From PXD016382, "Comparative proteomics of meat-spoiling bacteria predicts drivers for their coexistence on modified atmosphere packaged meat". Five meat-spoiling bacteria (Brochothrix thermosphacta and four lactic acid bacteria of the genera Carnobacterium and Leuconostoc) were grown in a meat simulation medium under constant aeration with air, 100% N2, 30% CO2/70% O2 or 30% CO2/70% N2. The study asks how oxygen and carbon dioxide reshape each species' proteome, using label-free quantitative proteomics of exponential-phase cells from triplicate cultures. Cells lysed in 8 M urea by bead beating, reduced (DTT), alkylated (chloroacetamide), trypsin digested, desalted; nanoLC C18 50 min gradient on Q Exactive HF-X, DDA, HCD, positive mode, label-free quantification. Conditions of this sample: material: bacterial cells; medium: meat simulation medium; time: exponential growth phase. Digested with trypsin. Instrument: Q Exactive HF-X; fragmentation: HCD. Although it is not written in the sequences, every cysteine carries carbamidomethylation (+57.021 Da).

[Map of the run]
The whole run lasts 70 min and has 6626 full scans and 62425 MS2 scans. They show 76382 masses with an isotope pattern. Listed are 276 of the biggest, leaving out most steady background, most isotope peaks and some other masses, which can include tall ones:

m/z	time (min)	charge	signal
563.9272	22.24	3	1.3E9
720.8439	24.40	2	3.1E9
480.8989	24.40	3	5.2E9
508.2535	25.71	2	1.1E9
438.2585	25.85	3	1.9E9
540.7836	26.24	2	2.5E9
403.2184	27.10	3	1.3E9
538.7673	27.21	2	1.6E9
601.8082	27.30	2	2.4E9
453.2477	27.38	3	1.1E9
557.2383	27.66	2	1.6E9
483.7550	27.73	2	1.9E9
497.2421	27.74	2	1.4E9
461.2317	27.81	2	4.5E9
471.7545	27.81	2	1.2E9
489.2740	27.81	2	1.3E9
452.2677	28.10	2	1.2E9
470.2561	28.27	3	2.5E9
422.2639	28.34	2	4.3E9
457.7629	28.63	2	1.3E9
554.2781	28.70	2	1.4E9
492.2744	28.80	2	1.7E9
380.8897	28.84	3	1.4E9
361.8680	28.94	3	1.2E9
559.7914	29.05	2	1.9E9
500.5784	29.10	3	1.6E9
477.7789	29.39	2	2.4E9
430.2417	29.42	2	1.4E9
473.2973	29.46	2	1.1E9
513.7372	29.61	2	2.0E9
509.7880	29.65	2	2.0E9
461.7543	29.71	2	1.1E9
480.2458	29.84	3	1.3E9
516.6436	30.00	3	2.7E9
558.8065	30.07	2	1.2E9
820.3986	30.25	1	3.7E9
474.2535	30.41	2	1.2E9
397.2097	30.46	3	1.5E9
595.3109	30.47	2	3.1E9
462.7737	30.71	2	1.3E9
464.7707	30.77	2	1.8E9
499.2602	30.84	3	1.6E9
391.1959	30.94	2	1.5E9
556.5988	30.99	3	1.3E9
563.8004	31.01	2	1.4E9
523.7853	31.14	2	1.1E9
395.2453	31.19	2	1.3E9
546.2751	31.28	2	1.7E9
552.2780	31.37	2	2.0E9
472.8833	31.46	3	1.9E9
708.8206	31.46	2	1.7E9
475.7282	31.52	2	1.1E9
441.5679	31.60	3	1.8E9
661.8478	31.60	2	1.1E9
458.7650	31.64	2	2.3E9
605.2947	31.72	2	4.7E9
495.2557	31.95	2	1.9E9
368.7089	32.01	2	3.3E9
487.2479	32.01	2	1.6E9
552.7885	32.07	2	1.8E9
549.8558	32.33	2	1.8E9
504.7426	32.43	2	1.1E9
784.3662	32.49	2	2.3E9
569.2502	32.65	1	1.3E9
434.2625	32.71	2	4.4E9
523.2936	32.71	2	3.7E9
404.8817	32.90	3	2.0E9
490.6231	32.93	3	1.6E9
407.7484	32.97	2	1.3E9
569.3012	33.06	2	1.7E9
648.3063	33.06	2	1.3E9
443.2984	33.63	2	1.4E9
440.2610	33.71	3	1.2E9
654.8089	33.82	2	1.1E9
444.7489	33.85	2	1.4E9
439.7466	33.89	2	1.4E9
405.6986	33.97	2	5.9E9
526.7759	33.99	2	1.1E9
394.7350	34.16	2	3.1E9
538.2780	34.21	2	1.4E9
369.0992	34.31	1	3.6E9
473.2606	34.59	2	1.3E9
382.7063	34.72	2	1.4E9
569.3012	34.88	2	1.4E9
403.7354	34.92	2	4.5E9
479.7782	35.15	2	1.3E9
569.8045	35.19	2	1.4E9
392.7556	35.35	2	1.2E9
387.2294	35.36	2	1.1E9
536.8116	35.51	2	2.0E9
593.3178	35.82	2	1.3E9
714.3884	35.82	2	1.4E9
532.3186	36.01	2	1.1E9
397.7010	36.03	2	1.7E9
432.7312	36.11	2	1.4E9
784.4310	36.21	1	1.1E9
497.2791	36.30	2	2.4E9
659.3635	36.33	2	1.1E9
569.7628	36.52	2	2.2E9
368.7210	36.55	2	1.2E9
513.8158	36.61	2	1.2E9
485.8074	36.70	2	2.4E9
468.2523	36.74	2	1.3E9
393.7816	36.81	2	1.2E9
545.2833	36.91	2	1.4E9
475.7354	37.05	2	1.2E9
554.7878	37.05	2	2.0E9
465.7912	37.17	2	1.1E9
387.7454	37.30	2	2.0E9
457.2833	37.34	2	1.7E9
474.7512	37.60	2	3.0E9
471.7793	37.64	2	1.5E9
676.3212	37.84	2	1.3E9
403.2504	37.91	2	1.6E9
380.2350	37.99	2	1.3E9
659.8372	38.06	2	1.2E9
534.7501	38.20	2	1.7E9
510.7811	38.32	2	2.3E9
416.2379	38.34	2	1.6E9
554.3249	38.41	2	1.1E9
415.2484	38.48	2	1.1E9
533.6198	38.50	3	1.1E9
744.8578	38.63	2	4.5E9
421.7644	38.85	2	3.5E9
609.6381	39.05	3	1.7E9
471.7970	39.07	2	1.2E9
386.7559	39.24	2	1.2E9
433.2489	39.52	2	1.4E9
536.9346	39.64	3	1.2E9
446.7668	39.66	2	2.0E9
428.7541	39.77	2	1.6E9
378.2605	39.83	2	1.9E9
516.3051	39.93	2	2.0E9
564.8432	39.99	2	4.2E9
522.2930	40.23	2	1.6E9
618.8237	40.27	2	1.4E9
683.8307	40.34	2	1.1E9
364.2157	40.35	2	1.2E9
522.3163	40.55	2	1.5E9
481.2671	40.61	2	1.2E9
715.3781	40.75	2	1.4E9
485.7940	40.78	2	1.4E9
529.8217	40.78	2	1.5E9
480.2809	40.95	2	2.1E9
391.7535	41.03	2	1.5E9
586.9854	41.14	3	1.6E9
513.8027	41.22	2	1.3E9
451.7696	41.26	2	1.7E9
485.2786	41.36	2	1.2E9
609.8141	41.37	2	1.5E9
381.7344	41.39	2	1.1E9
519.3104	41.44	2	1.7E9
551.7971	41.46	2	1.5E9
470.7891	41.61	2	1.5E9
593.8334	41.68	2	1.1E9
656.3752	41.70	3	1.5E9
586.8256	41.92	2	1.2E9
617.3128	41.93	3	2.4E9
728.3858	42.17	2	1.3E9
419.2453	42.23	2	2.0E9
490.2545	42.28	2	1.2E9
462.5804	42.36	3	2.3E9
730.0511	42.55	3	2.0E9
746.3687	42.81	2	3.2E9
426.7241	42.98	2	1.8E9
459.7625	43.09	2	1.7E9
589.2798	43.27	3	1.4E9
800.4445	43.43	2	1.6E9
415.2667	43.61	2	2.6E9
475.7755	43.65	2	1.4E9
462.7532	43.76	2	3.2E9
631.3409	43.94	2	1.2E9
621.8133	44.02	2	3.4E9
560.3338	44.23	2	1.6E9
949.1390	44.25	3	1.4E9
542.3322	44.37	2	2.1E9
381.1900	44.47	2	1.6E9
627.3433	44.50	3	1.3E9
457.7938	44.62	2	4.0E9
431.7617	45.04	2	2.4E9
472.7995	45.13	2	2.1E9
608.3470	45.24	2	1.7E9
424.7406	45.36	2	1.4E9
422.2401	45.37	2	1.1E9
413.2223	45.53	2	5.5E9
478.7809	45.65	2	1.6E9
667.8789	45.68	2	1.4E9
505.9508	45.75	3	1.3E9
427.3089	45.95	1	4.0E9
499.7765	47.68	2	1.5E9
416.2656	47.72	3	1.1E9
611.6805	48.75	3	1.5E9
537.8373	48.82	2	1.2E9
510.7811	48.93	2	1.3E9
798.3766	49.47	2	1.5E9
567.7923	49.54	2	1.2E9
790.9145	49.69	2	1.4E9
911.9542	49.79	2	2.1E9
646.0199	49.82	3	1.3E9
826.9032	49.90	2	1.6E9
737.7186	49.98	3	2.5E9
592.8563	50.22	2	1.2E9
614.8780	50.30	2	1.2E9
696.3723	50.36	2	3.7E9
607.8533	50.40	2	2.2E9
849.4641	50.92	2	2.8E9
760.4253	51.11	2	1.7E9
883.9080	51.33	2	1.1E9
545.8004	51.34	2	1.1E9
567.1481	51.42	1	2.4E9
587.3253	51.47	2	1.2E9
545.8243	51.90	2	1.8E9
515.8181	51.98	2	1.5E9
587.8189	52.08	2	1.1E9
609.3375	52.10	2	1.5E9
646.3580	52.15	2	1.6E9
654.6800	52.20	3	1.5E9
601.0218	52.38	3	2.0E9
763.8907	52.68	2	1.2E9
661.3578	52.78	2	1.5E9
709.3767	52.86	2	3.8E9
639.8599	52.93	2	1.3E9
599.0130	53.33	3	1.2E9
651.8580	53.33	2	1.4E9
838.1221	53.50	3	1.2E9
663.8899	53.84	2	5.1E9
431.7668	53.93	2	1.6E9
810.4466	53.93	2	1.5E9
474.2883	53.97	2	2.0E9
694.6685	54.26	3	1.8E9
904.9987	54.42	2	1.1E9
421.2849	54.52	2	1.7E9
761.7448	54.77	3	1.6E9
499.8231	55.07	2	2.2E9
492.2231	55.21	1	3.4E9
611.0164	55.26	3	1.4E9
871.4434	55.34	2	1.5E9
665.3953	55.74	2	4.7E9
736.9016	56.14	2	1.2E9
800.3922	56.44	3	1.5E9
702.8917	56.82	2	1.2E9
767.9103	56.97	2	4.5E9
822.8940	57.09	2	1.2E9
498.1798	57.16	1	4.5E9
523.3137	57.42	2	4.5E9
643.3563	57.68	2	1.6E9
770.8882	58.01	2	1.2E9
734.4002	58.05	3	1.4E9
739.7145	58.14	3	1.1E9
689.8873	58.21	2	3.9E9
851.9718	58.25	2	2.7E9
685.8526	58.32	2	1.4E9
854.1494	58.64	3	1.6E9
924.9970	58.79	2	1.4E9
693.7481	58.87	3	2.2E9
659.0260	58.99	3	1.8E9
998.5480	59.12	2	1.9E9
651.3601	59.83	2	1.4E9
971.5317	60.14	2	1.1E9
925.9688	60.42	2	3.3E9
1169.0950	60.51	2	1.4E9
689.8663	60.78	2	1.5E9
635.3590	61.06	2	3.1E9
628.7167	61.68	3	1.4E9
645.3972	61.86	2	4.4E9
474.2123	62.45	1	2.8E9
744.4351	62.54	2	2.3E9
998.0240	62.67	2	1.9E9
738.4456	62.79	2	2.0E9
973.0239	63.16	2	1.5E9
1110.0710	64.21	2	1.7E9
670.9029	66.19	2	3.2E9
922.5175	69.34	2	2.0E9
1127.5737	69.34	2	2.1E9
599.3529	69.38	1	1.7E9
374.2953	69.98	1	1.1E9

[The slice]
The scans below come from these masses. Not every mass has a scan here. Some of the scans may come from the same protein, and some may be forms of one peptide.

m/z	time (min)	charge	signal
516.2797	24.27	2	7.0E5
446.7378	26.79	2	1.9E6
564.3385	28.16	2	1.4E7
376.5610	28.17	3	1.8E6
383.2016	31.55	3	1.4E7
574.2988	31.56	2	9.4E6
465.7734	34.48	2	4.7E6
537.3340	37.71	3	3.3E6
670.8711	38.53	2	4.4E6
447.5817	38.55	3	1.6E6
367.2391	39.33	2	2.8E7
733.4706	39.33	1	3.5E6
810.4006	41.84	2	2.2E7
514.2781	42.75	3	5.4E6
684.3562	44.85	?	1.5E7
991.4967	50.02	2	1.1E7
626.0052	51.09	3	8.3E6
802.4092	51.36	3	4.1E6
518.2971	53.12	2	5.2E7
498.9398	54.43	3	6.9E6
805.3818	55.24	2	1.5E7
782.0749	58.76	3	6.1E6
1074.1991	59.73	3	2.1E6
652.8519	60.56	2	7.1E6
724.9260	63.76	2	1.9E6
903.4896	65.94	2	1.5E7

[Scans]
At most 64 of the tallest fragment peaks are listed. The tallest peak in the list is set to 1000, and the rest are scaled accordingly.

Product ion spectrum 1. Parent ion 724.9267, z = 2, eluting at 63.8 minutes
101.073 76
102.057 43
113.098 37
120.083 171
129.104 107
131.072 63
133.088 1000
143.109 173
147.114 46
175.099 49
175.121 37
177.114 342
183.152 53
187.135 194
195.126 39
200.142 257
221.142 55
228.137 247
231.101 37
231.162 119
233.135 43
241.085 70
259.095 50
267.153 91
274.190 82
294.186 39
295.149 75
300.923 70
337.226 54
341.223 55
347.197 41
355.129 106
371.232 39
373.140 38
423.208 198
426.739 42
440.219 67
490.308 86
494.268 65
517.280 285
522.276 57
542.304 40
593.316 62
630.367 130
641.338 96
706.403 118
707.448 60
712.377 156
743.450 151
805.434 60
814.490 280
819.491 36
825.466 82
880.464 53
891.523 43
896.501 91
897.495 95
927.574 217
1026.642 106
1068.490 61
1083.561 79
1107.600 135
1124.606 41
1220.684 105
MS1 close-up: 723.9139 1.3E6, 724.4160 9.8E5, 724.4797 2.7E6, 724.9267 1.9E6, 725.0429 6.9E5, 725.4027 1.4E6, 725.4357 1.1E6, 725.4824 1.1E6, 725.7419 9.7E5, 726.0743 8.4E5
Assignment: FFQVLALIPGTSR, 99%
From: Undecaprenyl-diphosphatase (uppP, A0AAW9JXG2)
Marked peaks:
101.073	imm. Q
120.083	imm. F
175.121	y1
267.153	a2
295.149	b2
341.223	internal-QVL
423.208	b3
517.280	y5
522.276	b4
630.367	y6
706.403	b6
743.450	y7
814.490	y8
819.491	b7
927.574	y9
1026.642	y10

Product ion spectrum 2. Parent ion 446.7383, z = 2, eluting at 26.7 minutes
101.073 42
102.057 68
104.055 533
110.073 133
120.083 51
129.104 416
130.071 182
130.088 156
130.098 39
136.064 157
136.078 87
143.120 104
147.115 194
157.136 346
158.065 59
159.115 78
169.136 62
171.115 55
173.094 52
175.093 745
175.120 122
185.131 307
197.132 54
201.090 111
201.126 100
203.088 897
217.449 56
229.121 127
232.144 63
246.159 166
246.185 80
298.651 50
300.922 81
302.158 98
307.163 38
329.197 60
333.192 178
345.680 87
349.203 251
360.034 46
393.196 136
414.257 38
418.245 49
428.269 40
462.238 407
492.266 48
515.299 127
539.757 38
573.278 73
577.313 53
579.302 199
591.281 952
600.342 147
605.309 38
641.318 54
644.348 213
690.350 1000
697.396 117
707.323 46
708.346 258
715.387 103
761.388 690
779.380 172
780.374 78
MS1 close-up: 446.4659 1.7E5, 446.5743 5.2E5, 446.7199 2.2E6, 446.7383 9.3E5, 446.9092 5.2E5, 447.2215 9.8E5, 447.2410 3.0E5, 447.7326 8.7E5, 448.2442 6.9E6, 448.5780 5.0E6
Assignment: LAESVAM[+15.9949]R, 99%
From: YdcF family protein (RAK27_09555, A0AAW9JWC0)
Marked peaks:
102.057	imm. E
104.055	imm. M
157.136	a2
175.120	y1
185.131	b2
329.197	y3-CH4SO
393.196	y3
428.269	y4-CH4SO
492.266	y4
515.299	y5-CH4SO
579.302	y5
644.348	y6-CH4SO
708.346	y6
715.387	y7-CH4SO
779.380	y7
Probably mixed in: MAVEETGR (2+, m/z 446.72): b2 203.088, y2 232.144, b3 302.158, y3 333.192, y4 462.238, y5 591.281, y6 690.350, y7 761.388

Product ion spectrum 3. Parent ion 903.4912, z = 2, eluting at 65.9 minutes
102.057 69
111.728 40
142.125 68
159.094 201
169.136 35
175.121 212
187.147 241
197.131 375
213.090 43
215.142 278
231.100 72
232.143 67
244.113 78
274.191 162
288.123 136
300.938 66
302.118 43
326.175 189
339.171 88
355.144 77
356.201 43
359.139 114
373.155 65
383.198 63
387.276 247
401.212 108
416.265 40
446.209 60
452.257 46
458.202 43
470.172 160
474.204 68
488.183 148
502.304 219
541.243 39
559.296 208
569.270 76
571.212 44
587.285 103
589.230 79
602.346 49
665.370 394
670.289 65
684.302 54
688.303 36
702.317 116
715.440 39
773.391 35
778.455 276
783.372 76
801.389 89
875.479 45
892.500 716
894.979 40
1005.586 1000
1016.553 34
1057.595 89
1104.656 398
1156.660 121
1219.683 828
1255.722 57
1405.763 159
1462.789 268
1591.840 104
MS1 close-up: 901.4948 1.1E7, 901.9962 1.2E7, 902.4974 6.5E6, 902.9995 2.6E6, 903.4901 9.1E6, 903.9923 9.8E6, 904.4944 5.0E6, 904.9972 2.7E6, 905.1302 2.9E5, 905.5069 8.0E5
Assignment: LTEGWDVLNLYDIVR, 99%
From: Type III restriction-modification system DNA endonuclease res (hsdR, A0A1Z5AXF8)
Marked peaks:
102.057	imm. E
159.094	imm. W
175.121	y1
187.147	a2
197.131	b2-H2O
213.090	internal-TE-H2O
215.142	b2
231.100	internal-TE
244.113	internal-GW
274.191	y2
288.123	internal-TEG
302.118	internal-WD
326.175	b3-H2O
355.144	internal-EGW-H2O
359.139	internal-GWD
373.155	internal-EGW
383.198	b4-H2O
387.276	y3
401.212	b4
474.204	internal-TEGW
488.183	internal-EGWD
502.304	y4
559.296	a5
587.285	b5
665.370	y5
684.302	b6-H2O
702.317	b6
773.391	a7
778.455	y6
783.372	b7-H2O
801.389	b7
875.479	y7-NH3
892.500	y7
894.979	prec-NH3++
1005.586	y8
1104.656	y9
1219.683	y10
1405.763	y11
1462.789	y12
1591.840	y13

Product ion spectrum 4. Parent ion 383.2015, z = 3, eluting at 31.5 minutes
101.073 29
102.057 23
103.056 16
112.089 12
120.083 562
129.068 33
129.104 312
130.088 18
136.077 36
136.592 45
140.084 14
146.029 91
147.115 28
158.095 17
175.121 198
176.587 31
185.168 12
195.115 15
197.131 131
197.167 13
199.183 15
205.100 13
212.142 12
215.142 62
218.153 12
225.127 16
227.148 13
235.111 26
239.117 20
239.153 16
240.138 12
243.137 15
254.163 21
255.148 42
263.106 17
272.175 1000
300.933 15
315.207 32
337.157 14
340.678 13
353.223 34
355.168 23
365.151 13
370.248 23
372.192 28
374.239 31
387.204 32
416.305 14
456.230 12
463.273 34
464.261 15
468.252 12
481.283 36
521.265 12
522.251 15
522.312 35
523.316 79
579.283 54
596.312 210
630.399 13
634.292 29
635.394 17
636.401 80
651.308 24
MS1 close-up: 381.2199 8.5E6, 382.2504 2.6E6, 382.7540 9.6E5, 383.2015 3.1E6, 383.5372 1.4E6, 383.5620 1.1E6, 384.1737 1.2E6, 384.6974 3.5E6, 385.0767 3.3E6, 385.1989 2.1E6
Assignment: EIKQDFDPR, 98%
From: Type III restriction-modification system DNA endonuclease res (hsdR, A0A1Z5AXF8)
Marked peaks:
101.073	imm. Q
102.057	a1
112.089	imm. R-NH3
120.083	imm. F
136.592	y2++
158.095	y1-NH3
175.121	y1
215.142	a2
225.127	b2-H2O
235.111	internal-DF-CO
243.137	b2
254.163	y2-H2O
255.148	y2-NH3
263.106	internal-DF
272.175	y2
353.223	b3-H2O
370.248	internal-IKQ
372.192	b6-H2O++
387.204	y3
481.283	b4-H2O
596.312	b5-H2O

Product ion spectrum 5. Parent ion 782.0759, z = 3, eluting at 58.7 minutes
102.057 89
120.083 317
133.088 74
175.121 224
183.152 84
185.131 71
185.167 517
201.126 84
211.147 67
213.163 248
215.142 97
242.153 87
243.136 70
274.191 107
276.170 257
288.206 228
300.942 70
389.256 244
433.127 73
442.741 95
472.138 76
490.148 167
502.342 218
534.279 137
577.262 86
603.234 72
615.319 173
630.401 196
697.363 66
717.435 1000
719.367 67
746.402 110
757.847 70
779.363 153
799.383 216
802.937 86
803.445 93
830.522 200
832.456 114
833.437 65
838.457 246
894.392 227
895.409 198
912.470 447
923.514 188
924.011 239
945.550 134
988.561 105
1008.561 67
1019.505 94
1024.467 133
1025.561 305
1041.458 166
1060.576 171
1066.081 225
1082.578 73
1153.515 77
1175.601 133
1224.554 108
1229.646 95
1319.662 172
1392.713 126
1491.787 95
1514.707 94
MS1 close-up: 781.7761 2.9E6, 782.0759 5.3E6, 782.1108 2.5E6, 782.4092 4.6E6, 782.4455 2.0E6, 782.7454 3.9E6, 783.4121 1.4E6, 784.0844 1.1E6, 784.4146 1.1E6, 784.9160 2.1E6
Assignment: LEANHSFLLGSDDDISQLLTR, 99%
From: SMI1/KNR4 family protein (RAK27_02995, A0AAW9K1G0)
Marked peaks:
102.057	imm. E
120.083	imm. F
175.121	y1
201.126	internal-IS
215.142	a2
242.153	internal-QL
243.136	b2
276.170	y2
389.256	y3
433.127	internal-SDDD
502.342	y4
630.401	y5
717.435	y6
757.847	b14++
799.383	b7
830.522	y7
912.470	b8
945.550	y8
1025.561	b9
1060.576	y9
1082.578	b10
1175.601	y10
1319.662	y12
1514.707	b14

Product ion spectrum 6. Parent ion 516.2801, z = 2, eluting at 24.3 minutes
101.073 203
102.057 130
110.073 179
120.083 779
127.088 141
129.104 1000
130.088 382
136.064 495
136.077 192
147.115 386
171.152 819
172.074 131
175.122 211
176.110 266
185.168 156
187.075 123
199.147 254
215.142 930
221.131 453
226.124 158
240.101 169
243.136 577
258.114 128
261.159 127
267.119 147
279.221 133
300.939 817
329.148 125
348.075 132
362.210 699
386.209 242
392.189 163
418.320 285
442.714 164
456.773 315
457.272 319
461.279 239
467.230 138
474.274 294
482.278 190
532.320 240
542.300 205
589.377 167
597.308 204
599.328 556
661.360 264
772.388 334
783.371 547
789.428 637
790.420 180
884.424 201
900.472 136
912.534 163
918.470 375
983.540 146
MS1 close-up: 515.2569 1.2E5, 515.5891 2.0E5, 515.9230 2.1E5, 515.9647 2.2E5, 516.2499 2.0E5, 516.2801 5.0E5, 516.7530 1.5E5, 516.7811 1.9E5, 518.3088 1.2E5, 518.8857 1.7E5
Assignment: IEQEAVTNK, 99%
From: Type III restriction-modification system DNA endonuclease res (hsdR, A0A1Z5AXF8)
Marked peaks:
101.073	imm. Q
102.057	imm. E
129.104	y1-H2O
130.088	y1-NH3
147.115	y1
215.142	a2
243.136	b2
261.159	y2
329.148	internal-QEA
362.210	y3
386.209	y7-H2O++
461.279	y4
532.320	y5
661.360	y6
772.388	y7-NH3
789.428	y7
918.470	y8

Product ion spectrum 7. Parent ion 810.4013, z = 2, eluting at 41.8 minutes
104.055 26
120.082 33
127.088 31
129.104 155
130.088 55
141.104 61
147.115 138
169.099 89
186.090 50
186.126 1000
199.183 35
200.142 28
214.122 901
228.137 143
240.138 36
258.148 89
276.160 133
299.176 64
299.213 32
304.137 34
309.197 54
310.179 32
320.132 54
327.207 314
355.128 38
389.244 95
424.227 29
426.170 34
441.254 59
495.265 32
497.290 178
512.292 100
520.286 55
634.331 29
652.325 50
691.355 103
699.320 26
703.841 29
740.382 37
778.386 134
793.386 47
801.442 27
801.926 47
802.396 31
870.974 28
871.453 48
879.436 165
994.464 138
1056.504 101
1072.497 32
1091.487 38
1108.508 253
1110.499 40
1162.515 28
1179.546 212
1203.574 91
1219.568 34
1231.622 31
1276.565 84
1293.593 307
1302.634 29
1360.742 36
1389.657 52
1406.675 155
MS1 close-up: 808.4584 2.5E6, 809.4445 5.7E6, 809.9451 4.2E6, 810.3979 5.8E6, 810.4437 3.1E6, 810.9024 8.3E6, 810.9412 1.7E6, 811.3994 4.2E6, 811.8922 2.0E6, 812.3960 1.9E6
Assignment: NVLNANDTSGNMLEK, 99%
From: Type III restriction-modification system DNA endonuclease res (hsdR, A0A1Z5AXF8)
Marked peaks:
104.055	imm. M
129.104	y1-H2O
130.088	y1-NH3
147.115	y1
186.090	internal-NA
186.126	a2
200.142	internal-LN-CO
214.122	b2
228.137	internal-LN
258.148	y2-H2O
276.160	y2
299.176	internal-LNA
299.213	a3
309.197	b3-H2O
310.179	b3-NH3
327.207	b3
389.244	y3
424.227	b4-NH3
441.254	b4
495.265	b5-NH3
512.292	b5
520.286	y4
634.331	y5
691.355	y6
703.841	y13++
778.386	y7
879.436	y8
994.464	y9
1091.487	y10-NH3
1108.508	y10
1162.515	y11-NH3
1179.546	y11
1276.565	y12-NH3
1293.593	y12
1389.657	y13-NH3
1406.675	y13
Probably mixed in: TAM[+15.9949]VFGQMNEPPGAR (2+, m/z 811.39): b3 320.132, y5 497.290, y7 740.382, y10 1056.504, y11 1203.574, y12 1302.634

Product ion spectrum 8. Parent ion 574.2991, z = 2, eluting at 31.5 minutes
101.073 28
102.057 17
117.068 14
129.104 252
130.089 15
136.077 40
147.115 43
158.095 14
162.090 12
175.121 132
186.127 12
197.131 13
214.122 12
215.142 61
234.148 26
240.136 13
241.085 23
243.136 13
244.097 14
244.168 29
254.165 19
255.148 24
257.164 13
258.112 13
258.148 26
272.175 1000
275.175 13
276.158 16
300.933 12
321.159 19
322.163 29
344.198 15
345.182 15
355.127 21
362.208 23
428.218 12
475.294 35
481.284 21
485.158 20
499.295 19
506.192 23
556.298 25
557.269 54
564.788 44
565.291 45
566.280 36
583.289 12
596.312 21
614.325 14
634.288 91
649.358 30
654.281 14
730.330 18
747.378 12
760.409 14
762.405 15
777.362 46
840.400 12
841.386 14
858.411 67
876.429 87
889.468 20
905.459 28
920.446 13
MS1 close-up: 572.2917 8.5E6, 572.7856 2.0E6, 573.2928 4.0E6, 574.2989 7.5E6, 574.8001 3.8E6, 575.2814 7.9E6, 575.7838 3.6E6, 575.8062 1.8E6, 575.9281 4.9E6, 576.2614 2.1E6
Same neutral mass as scan 4, at another charge and at about the same time. Recurring here: scan 4's b2, y1 and y2.
Assignment: EIKQDFDPR, 99%
From: Type III restriction-modification system DNA endonuclease res (hsdR, A0A1Z5AXF8)
Marked peaks:
101.073	imm. Q
102.057	a1
158.095	y1-NH3
175.121	y1
215.142	a2
243.136	b2
244.097	internal-QD
254.165	y2-H2O
255.148	y2-NH3
257.164	internal-KQ
272.175	y2
481.284	b4-H2O
499.295	b4
506.192	internal-QDFD
565.291	prec-H2O++
596.312	b5-H2O
614.325	b5
777.362	y6
858.411	b7-H2O
876.429	b7
905.459	y7

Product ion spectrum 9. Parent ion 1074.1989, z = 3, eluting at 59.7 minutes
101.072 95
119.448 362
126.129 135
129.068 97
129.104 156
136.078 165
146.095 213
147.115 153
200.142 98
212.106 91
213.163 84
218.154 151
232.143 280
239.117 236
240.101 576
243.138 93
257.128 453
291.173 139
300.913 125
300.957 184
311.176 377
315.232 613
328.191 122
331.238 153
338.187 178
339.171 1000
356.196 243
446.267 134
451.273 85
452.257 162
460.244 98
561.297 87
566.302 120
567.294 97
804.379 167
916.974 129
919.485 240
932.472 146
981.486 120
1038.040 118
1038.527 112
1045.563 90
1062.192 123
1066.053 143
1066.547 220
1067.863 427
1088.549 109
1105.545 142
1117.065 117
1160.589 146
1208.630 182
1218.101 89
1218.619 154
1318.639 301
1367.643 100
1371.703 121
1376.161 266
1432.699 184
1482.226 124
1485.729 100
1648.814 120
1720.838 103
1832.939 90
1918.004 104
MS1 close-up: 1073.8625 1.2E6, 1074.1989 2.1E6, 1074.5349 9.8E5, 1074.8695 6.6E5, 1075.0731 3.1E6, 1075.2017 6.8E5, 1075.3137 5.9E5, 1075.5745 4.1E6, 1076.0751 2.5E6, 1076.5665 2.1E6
Assignment: QQVLDSNDSSALELAYNYYLKNEDDLAK selected as M+1, 99%
From: Type III restriction-modification system DNA endonuclease res (hsdR, A0A1Z5AXF8)
Marked peaks:
101.072	a1
129.104	y1-H2O
136.078	imm. Y
147.115	y1
200.142	y2-H2O
213.163	internal-VL
218.154	y2
239.117	b2-H2O
240.101	b2-NH3
243.138	internal-LE
257.128	b2
328.191	internal-VLD
331.238	y3
338.187	b3-H2O
339.171	b3-NH3
356.196	b3
446.267	y4
451.273	b4-H2O
452.257	b4-NH3
561.297	y5
566.302	b5-H2O
567.294	b5-NH3
804.379	y7
916.974	y15++
932.472	y8
981.486	y16++
1038.040	y17++
1045.563	y9
1067.863	prec-H2O+++
1117.065	y19++
1160.589	y20++
1208.630	y10
1218.101	y21++
1318.639	y23++
1367.643	y24-NH3++
1371.703	y11
1376.161	y24++
1432.699	y25++
1482.226	y26++
1485.729	y12
1648.814	y13
1832.939	y15

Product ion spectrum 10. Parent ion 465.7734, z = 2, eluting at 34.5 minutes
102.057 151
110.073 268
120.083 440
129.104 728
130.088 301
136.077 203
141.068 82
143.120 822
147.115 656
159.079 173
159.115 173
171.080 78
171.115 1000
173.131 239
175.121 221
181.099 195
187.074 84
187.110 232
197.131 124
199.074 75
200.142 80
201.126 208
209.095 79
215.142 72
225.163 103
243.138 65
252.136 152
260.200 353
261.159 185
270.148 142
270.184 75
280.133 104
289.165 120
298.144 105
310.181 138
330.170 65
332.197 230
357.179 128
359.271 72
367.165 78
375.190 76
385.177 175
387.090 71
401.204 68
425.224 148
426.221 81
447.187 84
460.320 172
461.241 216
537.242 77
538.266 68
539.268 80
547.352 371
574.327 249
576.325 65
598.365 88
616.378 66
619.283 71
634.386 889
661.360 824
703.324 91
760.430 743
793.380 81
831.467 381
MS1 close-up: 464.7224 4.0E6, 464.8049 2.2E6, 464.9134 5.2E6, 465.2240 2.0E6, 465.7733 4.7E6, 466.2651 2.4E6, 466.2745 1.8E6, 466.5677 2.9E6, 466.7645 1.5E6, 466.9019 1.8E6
Assignment: VAVSLEANK, 99%
From: Type III restriction-modification system DNA endonuclease res (hsdR, A0A1Z5AXF8)
Marked peaks:
102.057	imm. E
129.104	y1-H2O
130.088	y1-NH3
143.120	a2
147.115	y1
159.115	internal-VS-CO
171.115	b2
173.131	internal-SL-CO
187.110	internal-VS
201.126	internal-SL
215.142	internal-LE-CO
243.138	internal-LE
261.159	y2
270.184	b3
330.170	internal-SLE
332.197	y3
461.241	y4
574.327	y5
661.360	y6
760.430	y7
831.467	y8

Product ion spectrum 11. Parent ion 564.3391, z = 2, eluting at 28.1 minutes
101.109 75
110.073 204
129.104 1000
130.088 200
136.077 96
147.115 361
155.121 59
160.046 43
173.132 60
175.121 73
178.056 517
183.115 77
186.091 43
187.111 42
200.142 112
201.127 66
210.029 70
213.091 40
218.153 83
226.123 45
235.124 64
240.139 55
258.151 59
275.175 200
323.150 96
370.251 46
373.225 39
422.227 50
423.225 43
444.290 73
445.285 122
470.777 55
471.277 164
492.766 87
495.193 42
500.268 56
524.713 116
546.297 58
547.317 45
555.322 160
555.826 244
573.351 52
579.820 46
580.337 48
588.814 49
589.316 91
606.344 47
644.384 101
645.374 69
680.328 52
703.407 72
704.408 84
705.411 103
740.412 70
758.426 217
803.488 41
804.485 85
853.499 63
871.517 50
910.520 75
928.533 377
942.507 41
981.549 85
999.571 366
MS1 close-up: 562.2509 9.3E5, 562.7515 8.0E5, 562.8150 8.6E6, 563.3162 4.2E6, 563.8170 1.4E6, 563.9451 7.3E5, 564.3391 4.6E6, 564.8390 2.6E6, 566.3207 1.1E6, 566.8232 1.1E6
Assignment: KAGLNAQGIGAK, 99%
From: YdcF family protein (RAK27_09555, A0AAW9JWC0)
Marked peaks:
101.109	a1
129.104	y1-H2O
130.088	y1-NH3
147.115	y1
183.115	b2-NH3
186.091	internal-NA
200.142	b2
201.127	y2-NH3
218.153	y2
240.139	b3-NH3
258.151	y3-NH3
275.175	y3
370.251	b4
445.285	y5
555.826	prec-NH3++
573.351	y6
644.384	y7
740.412	b8
758.426	y8
853.499	b9
871.517	y9
910.520	b10
928.533	y10
981.549	b11
999.571	y11

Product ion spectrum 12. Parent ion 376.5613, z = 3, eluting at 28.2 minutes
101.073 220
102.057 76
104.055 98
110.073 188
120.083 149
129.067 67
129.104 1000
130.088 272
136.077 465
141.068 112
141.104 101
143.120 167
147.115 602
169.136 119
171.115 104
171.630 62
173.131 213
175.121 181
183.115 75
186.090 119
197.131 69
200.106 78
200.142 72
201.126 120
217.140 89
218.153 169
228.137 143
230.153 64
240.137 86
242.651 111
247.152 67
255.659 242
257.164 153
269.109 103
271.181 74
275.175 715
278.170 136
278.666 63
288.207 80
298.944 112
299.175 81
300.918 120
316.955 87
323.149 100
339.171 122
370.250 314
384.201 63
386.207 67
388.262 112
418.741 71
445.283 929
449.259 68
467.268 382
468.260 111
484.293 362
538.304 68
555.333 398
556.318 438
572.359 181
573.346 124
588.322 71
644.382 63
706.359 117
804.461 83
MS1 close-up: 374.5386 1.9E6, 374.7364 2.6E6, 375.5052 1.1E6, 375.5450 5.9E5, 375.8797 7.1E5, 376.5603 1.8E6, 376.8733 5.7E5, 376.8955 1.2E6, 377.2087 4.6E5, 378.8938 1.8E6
Same neutral mass as scan 11, at another charge and at about the same time. The peaks in common include that scan's b2, b4, y1, y2, y3, y5, y6 and y7.
Assignment: KAGLNAQGIGAK, 99%
From: YdcF family protein (RAK27_09555, A0AAW9JWC0)
Marked peaks:
101.073	imm. Q
120.083	b3-H2O++
129.067	internal-AG
129.104	y1-H2O
130.088	y1-NH3
143.120	internal-GL-CO
147.115	y1
171.115	internal-GL
183.115	b2-NH3
186.090	internal-NA
200.106	internal-AQ
200.142	b2
201.126	y2-NH3
218.153	y2
228.137	internal-LN
240.137	b3-NH3
242.651	b5++
257.164	b3
275.175	y3
278.170	b6++
299.175	internal-LNA
370.250	b4
388.262	y4
418.741	b9-NH3++
445.283	y5
467.268	b5-NH3
484.293	b5
538.304	b6-NH3
555.333	b6
556.318	y6-NH3
573.346	y6
644.382	y7

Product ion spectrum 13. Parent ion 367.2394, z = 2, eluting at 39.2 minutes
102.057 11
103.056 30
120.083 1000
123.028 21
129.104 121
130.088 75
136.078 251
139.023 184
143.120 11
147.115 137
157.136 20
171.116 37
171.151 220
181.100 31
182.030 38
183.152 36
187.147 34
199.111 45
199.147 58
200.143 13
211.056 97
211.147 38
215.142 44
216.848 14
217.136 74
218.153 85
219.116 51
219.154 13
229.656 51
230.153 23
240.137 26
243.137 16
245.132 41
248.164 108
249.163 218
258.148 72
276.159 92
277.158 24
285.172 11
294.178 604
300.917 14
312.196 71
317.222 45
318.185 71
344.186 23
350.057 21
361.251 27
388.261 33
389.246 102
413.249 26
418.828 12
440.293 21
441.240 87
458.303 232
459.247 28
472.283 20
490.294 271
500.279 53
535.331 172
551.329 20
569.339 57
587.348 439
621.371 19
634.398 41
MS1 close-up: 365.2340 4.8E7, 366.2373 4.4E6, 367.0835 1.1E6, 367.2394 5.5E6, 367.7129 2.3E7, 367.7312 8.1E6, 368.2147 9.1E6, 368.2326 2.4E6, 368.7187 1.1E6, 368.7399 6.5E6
Assignment: VVFAVAK, 99%
From: Type III restriction-modification system DNA endonuclease res (hsdR, A0A1Z5AXF8)
Marked peaks:
120.083	imm. F
129.104	y1-H2O
130.088	y1-NH3
147.115	y1
171.151	a2
199.147	b2
200.143	y2-H2O
218.153	y2
317.222	y3
318.185	internal-VFA
388.261	y4
535.331	y5
634.398	y6

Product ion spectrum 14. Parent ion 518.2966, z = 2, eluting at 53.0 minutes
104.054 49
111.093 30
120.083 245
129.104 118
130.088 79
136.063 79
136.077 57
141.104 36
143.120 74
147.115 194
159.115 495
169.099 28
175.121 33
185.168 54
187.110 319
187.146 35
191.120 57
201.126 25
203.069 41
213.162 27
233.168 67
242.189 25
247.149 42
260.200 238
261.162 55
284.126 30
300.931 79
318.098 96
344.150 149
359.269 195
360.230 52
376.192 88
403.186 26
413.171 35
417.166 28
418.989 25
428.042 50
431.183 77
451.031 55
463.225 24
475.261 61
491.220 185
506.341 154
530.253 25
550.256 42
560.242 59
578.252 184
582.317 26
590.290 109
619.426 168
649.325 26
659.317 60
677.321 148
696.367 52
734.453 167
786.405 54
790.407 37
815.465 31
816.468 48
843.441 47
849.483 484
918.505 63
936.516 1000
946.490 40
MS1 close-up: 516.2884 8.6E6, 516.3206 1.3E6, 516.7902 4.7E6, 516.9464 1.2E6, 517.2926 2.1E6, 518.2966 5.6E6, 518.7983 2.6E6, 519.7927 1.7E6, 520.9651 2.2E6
Assignment: VSDDLFVLK, 99%
From: Type III restriction-modification system DNA endonuclease res (hsdR, A0A1Z5AXF8)
Marked peaks:
120.083	imm. F
129.104	y1-H2O
130.088	y1-NH3
147.115	y1
159.115	a2
169.099	b2-H2O
185.168	internal-VL-CO
187.110	b2
203.069	internal-SD
213.162	internal-VL
233.168	internal-LF-CO
242.189	y2-H2O
247.149	internal-FV
260.200	y2
261.162	internal-LF
284.126	b3-H2O
318.098	internal-SDD
344.150	internal-DDL
359.269	y3
360.230	internal-LFV
376.192	internal-DLF
417.166	b4
431.183	internal-SDDL
475.261	internal-DLFV
491.220	internal-DDLF
506.341	y4
530.253	b5
619.426	y5
649.325	a6
659.317	b6-H2O
677.321	b6
734.453	y6
849.483	y7
918.505	y8-H2O
936.516	y8

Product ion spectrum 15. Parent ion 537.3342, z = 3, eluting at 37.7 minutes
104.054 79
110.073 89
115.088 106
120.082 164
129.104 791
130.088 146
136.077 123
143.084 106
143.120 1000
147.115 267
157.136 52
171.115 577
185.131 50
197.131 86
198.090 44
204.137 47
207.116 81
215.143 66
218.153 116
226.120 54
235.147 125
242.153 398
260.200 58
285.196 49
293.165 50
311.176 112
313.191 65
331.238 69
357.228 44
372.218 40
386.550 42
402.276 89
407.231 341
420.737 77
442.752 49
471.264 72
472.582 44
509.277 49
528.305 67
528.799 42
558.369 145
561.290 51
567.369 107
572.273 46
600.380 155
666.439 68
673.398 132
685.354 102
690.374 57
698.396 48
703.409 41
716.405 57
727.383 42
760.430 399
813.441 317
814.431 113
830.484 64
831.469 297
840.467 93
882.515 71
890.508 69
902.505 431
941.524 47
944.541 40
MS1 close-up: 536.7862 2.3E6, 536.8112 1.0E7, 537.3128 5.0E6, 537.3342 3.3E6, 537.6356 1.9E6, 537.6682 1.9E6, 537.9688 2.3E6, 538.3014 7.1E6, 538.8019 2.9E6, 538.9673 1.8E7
Assignment: SRIPIVSEKPATALK, 90%
From: ABC transporter ATP-binding protein (RAK27_02470, A0AAW9K5C0)
Marked peaks:
129.104	y1-H2O
130.088	y1-NH3
147.115	y1
260.200	y2
331.238	y3
357.228	b3
567.369	b5
600.380	y6
666.439	b6
882.515	b8
Probably mixed in: GIAASDGVAIAK (2+, m/z 536.81): b2 171.115, y2 218.153, b3 242.153, b4 313.191, y4 402.276, y6 558.369, b7 572.273, y7 673.398, y8 760.430, y9 831.469, y10 902.505

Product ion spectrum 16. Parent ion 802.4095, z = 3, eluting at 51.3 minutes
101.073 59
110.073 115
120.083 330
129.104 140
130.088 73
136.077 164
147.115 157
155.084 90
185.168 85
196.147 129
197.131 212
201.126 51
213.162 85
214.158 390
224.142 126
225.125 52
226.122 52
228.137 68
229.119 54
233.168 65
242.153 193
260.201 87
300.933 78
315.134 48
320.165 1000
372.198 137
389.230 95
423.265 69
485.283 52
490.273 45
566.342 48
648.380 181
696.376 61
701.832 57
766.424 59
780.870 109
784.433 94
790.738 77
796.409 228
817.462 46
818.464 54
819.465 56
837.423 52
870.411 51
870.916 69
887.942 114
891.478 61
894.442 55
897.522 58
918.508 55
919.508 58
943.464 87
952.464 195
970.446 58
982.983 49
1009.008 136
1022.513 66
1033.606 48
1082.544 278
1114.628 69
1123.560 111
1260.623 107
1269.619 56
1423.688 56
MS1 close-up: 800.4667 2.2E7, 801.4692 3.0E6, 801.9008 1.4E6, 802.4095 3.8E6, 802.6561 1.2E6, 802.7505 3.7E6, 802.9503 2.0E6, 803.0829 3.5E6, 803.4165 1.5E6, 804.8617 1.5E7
Assignment: QLFLETLHYHTMNEPQYLK, 90%
From: Type III restriction-modification system DNA endonuclease res (hsdR, A0A1Z5AXF8)
Marked peaks:
101.073	a1
110.073	imm. H
120.083	imm. F
129.104	y1-H2O
130.088	y1-NH3
136.077	imm. Y
147.115	y1
214.158	a2
224.142	b2-H2O
225.125	b2-NH3
226.122	internal-PQ
242.153	b2
260.201	y2
372.198	b3-NH3
423.265	y3
485.283	b4-NH3
648.380	y5
780.870	y12++
796.409	prec-H2O+++
837.423	y13++
870.916	b14-NH3++
887.942	y14++
891.478	y7
943.464	y15-H2O++
952.464	y15++
982.983	b16-H2O++
1009.008	y16++
1022.513	y8
1082.544	y17++
1123.560	y9
1260.623	y10
1423.688	y11

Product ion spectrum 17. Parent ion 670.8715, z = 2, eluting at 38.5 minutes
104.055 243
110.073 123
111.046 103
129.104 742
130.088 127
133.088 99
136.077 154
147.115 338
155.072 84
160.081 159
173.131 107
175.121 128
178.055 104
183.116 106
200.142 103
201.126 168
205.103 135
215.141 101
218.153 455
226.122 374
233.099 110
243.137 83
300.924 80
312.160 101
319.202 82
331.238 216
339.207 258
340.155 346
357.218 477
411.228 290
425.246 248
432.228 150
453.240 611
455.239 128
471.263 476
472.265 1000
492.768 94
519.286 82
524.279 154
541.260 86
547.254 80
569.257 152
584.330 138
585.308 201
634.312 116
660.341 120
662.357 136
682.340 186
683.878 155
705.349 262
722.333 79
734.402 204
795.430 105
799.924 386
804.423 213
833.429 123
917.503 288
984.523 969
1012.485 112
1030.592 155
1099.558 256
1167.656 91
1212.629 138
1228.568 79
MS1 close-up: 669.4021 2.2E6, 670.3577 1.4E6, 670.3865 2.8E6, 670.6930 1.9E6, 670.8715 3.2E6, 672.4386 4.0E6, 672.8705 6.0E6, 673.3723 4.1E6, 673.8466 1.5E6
Assignment: KLDPNLIDQER, 99%
From: SMI1/KNR4 family protein (RAK27_02995, A0AAW9K1G0)
Marked peaks:
175.121	y1
339.207	b3-H2O
357.218	b3
432.228	y3
492.768	y8++
519.286	b9++
547.254	y4
660.341	y5
662.357	prec-NH3++
984.523	y8
1099.558	y9
1212.629	y10

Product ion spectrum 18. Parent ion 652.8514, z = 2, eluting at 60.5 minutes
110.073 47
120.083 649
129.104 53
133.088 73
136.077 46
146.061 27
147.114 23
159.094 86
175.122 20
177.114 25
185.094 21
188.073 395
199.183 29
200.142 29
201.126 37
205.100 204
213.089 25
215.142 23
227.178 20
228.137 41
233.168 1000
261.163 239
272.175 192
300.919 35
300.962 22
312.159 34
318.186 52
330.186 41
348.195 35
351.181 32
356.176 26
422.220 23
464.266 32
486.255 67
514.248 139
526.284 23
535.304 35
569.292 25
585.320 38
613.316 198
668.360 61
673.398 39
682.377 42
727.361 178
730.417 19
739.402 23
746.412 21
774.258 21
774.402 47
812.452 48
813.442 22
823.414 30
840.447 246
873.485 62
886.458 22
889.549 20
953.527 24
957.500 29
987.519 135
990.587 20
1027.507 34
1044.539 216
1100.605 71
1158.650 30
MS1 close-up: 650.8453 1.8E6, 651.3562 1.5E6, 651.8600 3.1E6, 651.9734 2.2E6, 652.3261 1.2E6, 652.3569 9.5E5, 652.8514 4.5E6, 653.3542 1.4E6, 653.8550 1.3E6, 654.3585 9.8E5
Assignment: unidentified

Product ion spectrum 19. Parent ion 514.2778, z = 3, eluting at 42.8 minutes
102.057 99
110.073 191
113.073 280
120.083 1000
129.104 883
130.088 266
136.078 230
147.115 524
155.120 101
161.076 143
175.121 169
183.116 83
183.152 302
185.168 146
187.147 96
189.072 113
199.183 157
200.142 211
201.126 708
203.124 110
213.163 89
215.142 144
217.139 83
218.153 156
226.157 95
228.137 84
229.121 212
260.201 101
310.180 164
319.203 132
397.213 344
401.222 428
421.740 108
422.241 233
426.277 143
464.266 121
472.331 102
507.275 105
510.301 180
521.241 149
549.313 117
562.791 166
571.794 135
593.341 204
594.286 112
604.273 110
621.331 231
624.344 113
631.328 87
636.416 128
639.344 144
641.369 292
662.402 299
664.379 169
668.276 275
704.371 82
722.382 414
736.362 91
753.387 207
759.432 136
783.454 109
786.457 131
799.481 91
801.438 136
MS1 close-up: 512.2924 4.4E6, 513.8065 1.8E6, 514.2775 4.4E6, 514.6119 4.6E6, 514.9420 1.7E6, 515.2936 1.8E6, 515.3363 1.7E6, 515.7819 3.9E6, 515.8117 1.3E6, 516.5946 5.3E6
Assignment: KPSITNFNELSYK, 99%
From: Undecaprenyl-diphosphatase (uppP, A0AAW9JXG2)
Marked peaks:
102.057	imm. E
120.083	imm. F
129.104	y1-H2O
130.088	y1-NH3
136.078	imm. Y
147.115	y1
226.157	b2
310.180	y2
397.213	y3
426.277	b4
510.301	y4
621.331	y5-H2O
624.344	b6-NH3
639.344	y5
641.369	b6
736.362	y6-NH3
753.387	y6

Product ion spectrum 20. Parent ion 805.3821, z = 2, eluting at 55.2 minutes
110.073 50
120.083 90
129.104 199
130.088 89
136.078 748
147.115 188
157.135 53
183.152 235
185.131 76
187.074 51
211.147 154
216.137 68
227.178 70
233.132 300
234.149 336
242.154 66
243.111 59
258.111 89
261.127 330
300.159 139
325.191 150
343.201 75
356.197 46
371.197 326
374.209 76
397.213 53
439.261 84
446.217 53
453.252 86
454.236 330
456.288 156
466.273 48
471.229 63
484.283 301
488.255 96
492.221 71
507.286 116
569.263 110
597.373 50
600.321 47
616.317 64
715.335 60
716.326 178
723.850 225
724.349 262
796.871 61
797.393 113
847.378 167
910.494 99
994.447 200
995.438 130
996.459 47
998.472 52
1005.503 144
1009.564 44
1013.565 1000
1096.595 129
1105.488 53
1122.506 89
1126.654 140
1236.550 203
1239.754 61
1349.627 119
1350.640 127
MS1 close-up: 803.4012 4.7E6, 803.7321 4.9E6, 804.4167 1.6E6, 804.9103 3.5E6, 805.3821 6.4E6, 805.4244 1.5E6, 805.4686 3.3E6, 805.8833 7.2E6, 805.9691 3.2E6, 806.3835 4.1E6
Assignment: YPLNQFMFDGYSK, 99%
From: Type III restriction-modification system DNA endonuclease res (hsdR, A0A1Z5AXF8)
Marked peaks:
120.083	imm. F
129.104	y1-H2O
130.088	y1-NH3
136.078	imm. Y
147.115	y1
183.152	internal-PL-CO
211.147	internal-PL
216.137	y2-H2O
233.132	a2
234.149	y2
243.111	internal-NQ
261.127	b2
325.191	internal-PLN
356.197	internal-LNQ
374.209	b3
397.213	y3
453.252	internal-PLNQ
454.236	y4
471.229	b4-NH3
488.255	b4
569.263	y5
600.321	internal-PLNQF
616.317	b5
715.335	y12-NH3++
723.850	y12++
724.349	y12++ iso1
796.871	prec-NH3++
847.378	y7
994.447	y8
1105.488	y9-NH3
1122.506	y9
1236.550	y10
1349.627	y11
1350.640	y11 iso1
Probably mixed in: IAGELLPTVFHVASR (2+, m/z 805.47): b2 185.131, b3 242.154, b4 371.197, b5 484.283, b6 597.373, y9 1013.565, y10 1126.654

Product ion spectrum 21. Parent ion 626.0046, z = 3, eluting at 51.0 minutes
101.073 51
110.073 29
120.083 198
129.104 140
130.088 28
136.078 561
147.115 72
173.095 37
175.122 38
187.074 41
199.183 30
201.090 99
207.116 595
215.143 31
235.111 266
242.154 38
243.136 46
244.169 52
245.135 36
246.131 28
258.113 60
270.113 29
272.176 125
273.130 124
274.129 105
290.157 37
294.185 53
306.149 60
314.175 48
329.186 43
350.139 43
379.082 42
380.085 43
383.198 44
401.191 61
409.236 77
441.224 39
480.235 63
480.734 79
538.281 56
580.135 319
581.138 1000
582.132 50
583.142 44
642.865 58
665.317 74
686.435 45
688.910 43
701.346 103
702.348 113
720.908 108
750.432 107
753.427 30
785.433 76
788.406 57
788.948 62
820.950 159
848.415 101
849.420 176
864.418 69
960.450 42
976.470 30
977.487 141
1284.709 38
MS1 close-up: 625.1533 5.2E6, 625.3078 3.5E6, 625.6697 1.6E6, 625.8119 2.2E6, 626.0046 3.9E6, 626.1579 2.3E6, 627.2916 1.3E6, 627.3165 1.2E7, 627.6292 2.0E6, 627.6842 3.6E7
Assignment: AYAEGVTGTFKPVIM[+15.9949]FK selected as M+1, 99%
From: Type III restriction-modification system DNA endonuclease res (hsdR, A0A1Z5AXF8)
Marked peaks:
120.083	imm. F
129.104	y1-H2O
130.088	y1-NH3
136.078	imm. Y
147.115	y1
207.116	a2
235.111	b2
258.113	internal-AEG
294.185	y2
306.149	b3
441.224	y3
642.865	y11++
686.435	y6-CH4SO
688.910	y13-CH4SO++
720.908	y13++
750.432	y6
753.427	y14-CH4SO++
785.433	y14++
788.948	y15-CH4SO++
820.950	y15++
1284.709	y11

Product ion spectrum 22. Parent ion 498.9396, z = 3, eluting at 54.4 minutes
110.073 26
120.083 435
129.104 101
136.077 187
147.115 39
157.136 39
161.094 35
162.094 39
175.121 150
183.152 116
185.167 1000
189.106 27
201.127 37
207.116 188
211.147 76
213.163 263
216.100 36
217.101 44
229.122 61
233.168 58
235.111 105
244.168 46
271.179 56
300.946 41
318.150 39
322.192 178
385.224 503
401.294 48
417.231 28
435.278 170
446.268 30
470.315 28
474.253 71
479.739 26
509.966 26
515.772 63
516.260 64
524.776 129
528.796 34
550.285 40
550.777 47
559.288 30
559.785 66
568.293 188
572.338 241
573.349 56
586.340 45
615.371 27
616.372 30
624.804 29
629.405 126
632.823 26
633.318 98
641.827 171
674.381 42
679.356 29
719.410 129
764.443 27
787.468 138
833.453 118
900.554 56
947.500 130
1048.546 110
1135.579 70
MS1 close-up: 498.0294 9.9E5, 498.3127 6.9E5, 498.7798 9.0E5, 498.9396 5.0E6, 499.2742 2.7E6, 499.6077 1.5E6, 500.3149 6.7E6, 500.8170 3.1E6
Assignment: VIFSTNNFHLFR, 99%
From: YdcF family protein (RAK27_09555, A0AAW9JWC0)
Marked peaks:
110.073	imm. H
120.083	imm. F
175.121	y1
185.167	a2
207.116	internal-FS-CO
213.163	b2
216.100	internal-TN
217.101	internal-FS-H2O
235.111	internal-FS
322.192	y2
417.231	y6++
435.278	y3
474.253	y7++
515.772	y8-H2O++
516.260	y8-NH3++
524.776	y8++
559.288	y9-H2O++
559.785	y9-NH3++
568.293	y9++
572.338	y4
632.823	y10-H2O++
633.318	y10-NH3++
641.827	y10++
719.410	y5
833.453	y6
947.500	y7
1048.546	y8
1135.579	y9

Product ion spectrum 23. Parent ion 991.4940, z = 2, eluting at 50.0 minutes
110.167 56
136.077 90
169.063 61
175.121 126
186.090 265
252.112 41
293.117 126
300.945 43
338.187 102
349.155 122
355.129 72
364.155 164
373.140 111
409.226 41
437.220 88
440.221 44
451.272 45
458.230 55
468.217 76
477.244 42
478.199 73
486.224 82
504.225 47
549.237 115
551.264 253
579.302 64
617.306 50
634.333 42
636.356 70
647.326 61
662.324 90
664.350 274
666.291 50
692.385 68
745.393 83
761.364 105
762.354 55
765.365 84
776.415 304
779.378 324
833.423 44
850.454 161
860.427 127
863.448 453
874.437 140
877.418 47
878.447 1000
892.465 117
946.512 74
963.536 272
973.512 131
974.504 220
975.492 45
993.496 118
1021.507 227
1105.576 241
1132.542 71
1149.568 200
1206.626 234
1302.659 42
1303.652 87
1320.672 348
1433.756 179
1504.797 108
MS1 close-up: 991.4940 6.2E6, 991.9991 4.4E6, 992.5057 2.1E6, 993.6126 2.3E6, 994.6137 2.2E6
Assignment: GQYEALNTLESPNNLYR, 99%
From: Type III restriction-modification system DNA endonuclease res (hsdR, A0A1Z5AXF8)
Marked peaks:
136.077	imm. Y
169.063	b2-NH3
175.121	y1
186.090	b2
338.187	y2
349.155	b3
364.155	internal-YEA
451.272	y3
458.230	internal-NTLE
477.244	internal-YEAL
478.199	b4
549.237	b5
662.324	b6
776.415	y6
863.448	y7
877.418	b8
1105.576	y9
1206.626	y10
1302.659	y11-H2O
1303.652	y11-NH3
1320.672	y11
1433.756	y12
1504.797	y13

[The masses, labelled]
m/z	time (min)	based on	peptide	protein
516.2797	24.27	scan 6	IEQEAVTNK	hsdR
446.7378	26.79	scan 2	LAESVAM[+15.9949]R	YdcF family protein (A0AAW9JWC0)
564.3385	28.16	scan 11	KAGLNAQGIGAK	YdcF family protein (A0AAW9JWC0)
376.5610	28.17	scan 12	KAGLNAQGIGAK	YdcF family protein (A0AAW9JWC0)
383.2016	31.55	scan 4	EIKQDFDPR	hsdR
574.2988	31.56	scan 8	EIKQDFDPR	hsdR
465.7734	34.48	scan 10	VAVSLEANK	hsdR
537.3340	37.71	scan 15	SRIPIVSEKPATALK	ABC transporter ATP-binding protein (A0AAW9K5C0)
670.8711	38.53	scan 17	KLDPNLIDQER	SMI1/KNR4 family protein (A0AAW9K1G0)
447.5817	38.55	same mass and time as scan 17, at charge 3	KLDPNLIDQER	SMI1/KNR4 family protein (A0AAW9K1G0)
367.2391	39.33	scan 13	VVFAVAK	hsdR
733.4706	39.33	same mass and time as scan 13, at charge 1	VVFAVAK	hsdR
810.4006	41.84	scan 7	NVLNANDTSGNMLEK	hsdR
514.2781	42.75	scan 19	KPSITNFNELSYK	uppP
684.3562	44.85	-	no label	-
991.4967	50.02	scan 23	GQYEALNTLESPNNLYR	hsdR
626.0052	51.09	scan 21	AYAEGVTGTFKPVIM[+15.9949]FK selected as M+1	hsdR
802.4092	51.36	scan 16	QLFLETLHYHTMNEPQYLK	hsdR
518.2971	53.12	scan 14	VSDDLFVLK	hsdR
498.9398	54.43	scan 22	VIFSTNNFHLFR	YdcF family protein (A0AAW9JWC0)
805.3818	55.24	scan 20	YPLNQFMFDGYSK	hsdR
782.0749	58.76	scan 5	LEANHSFLLGSDDDISQLLTR	SMI1/KNR4 family protein (A0AAW9K1G0)
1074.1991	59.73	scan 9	QQVLDSNDSSALELAYNYYLKNEDDLAK selected as M+1	hsdR
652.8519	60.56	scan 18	no label	-
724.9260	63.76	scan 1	FFQVLALIPGTSR	uppP
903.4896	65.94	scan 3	LTEGWDVLNLYDIVR	hsdR

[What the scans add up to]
- Scans 1 and 19: 2 peptides of Undecaprenyl-diphosphatase (uppP, A0AAW9JXG2). These scans cover residues 141-153 and 160-172 of its 274 residues.
- Scans 2, 11, 12 and 22: 3 peptides of YdcF family protein (RAK27_09555, A0AAW9JWC0). These scans cover residues 218-225, 269-280 and 287-298 of its 347 residues.
- Scans 3, 4, 6, 7, 8, 9, 10, 13, 14, 16, 20, 21 and 23: 12 peptides of Type III restriction-modification system DNA endonuclease res (hsdR, A0A1Z5AXF8). These scans cover residues 49-57, 141-153, 182-198, 202-210, 231-258, 262-333 and 372-390 of its 809 residues.
- Scans 5 and 17: 2 peptides of SMI1/KNR4 family protein (RAK27_02995, A0AAW9K1G0). These scans cover residues 161-181 and 238-248 of its 256 residues.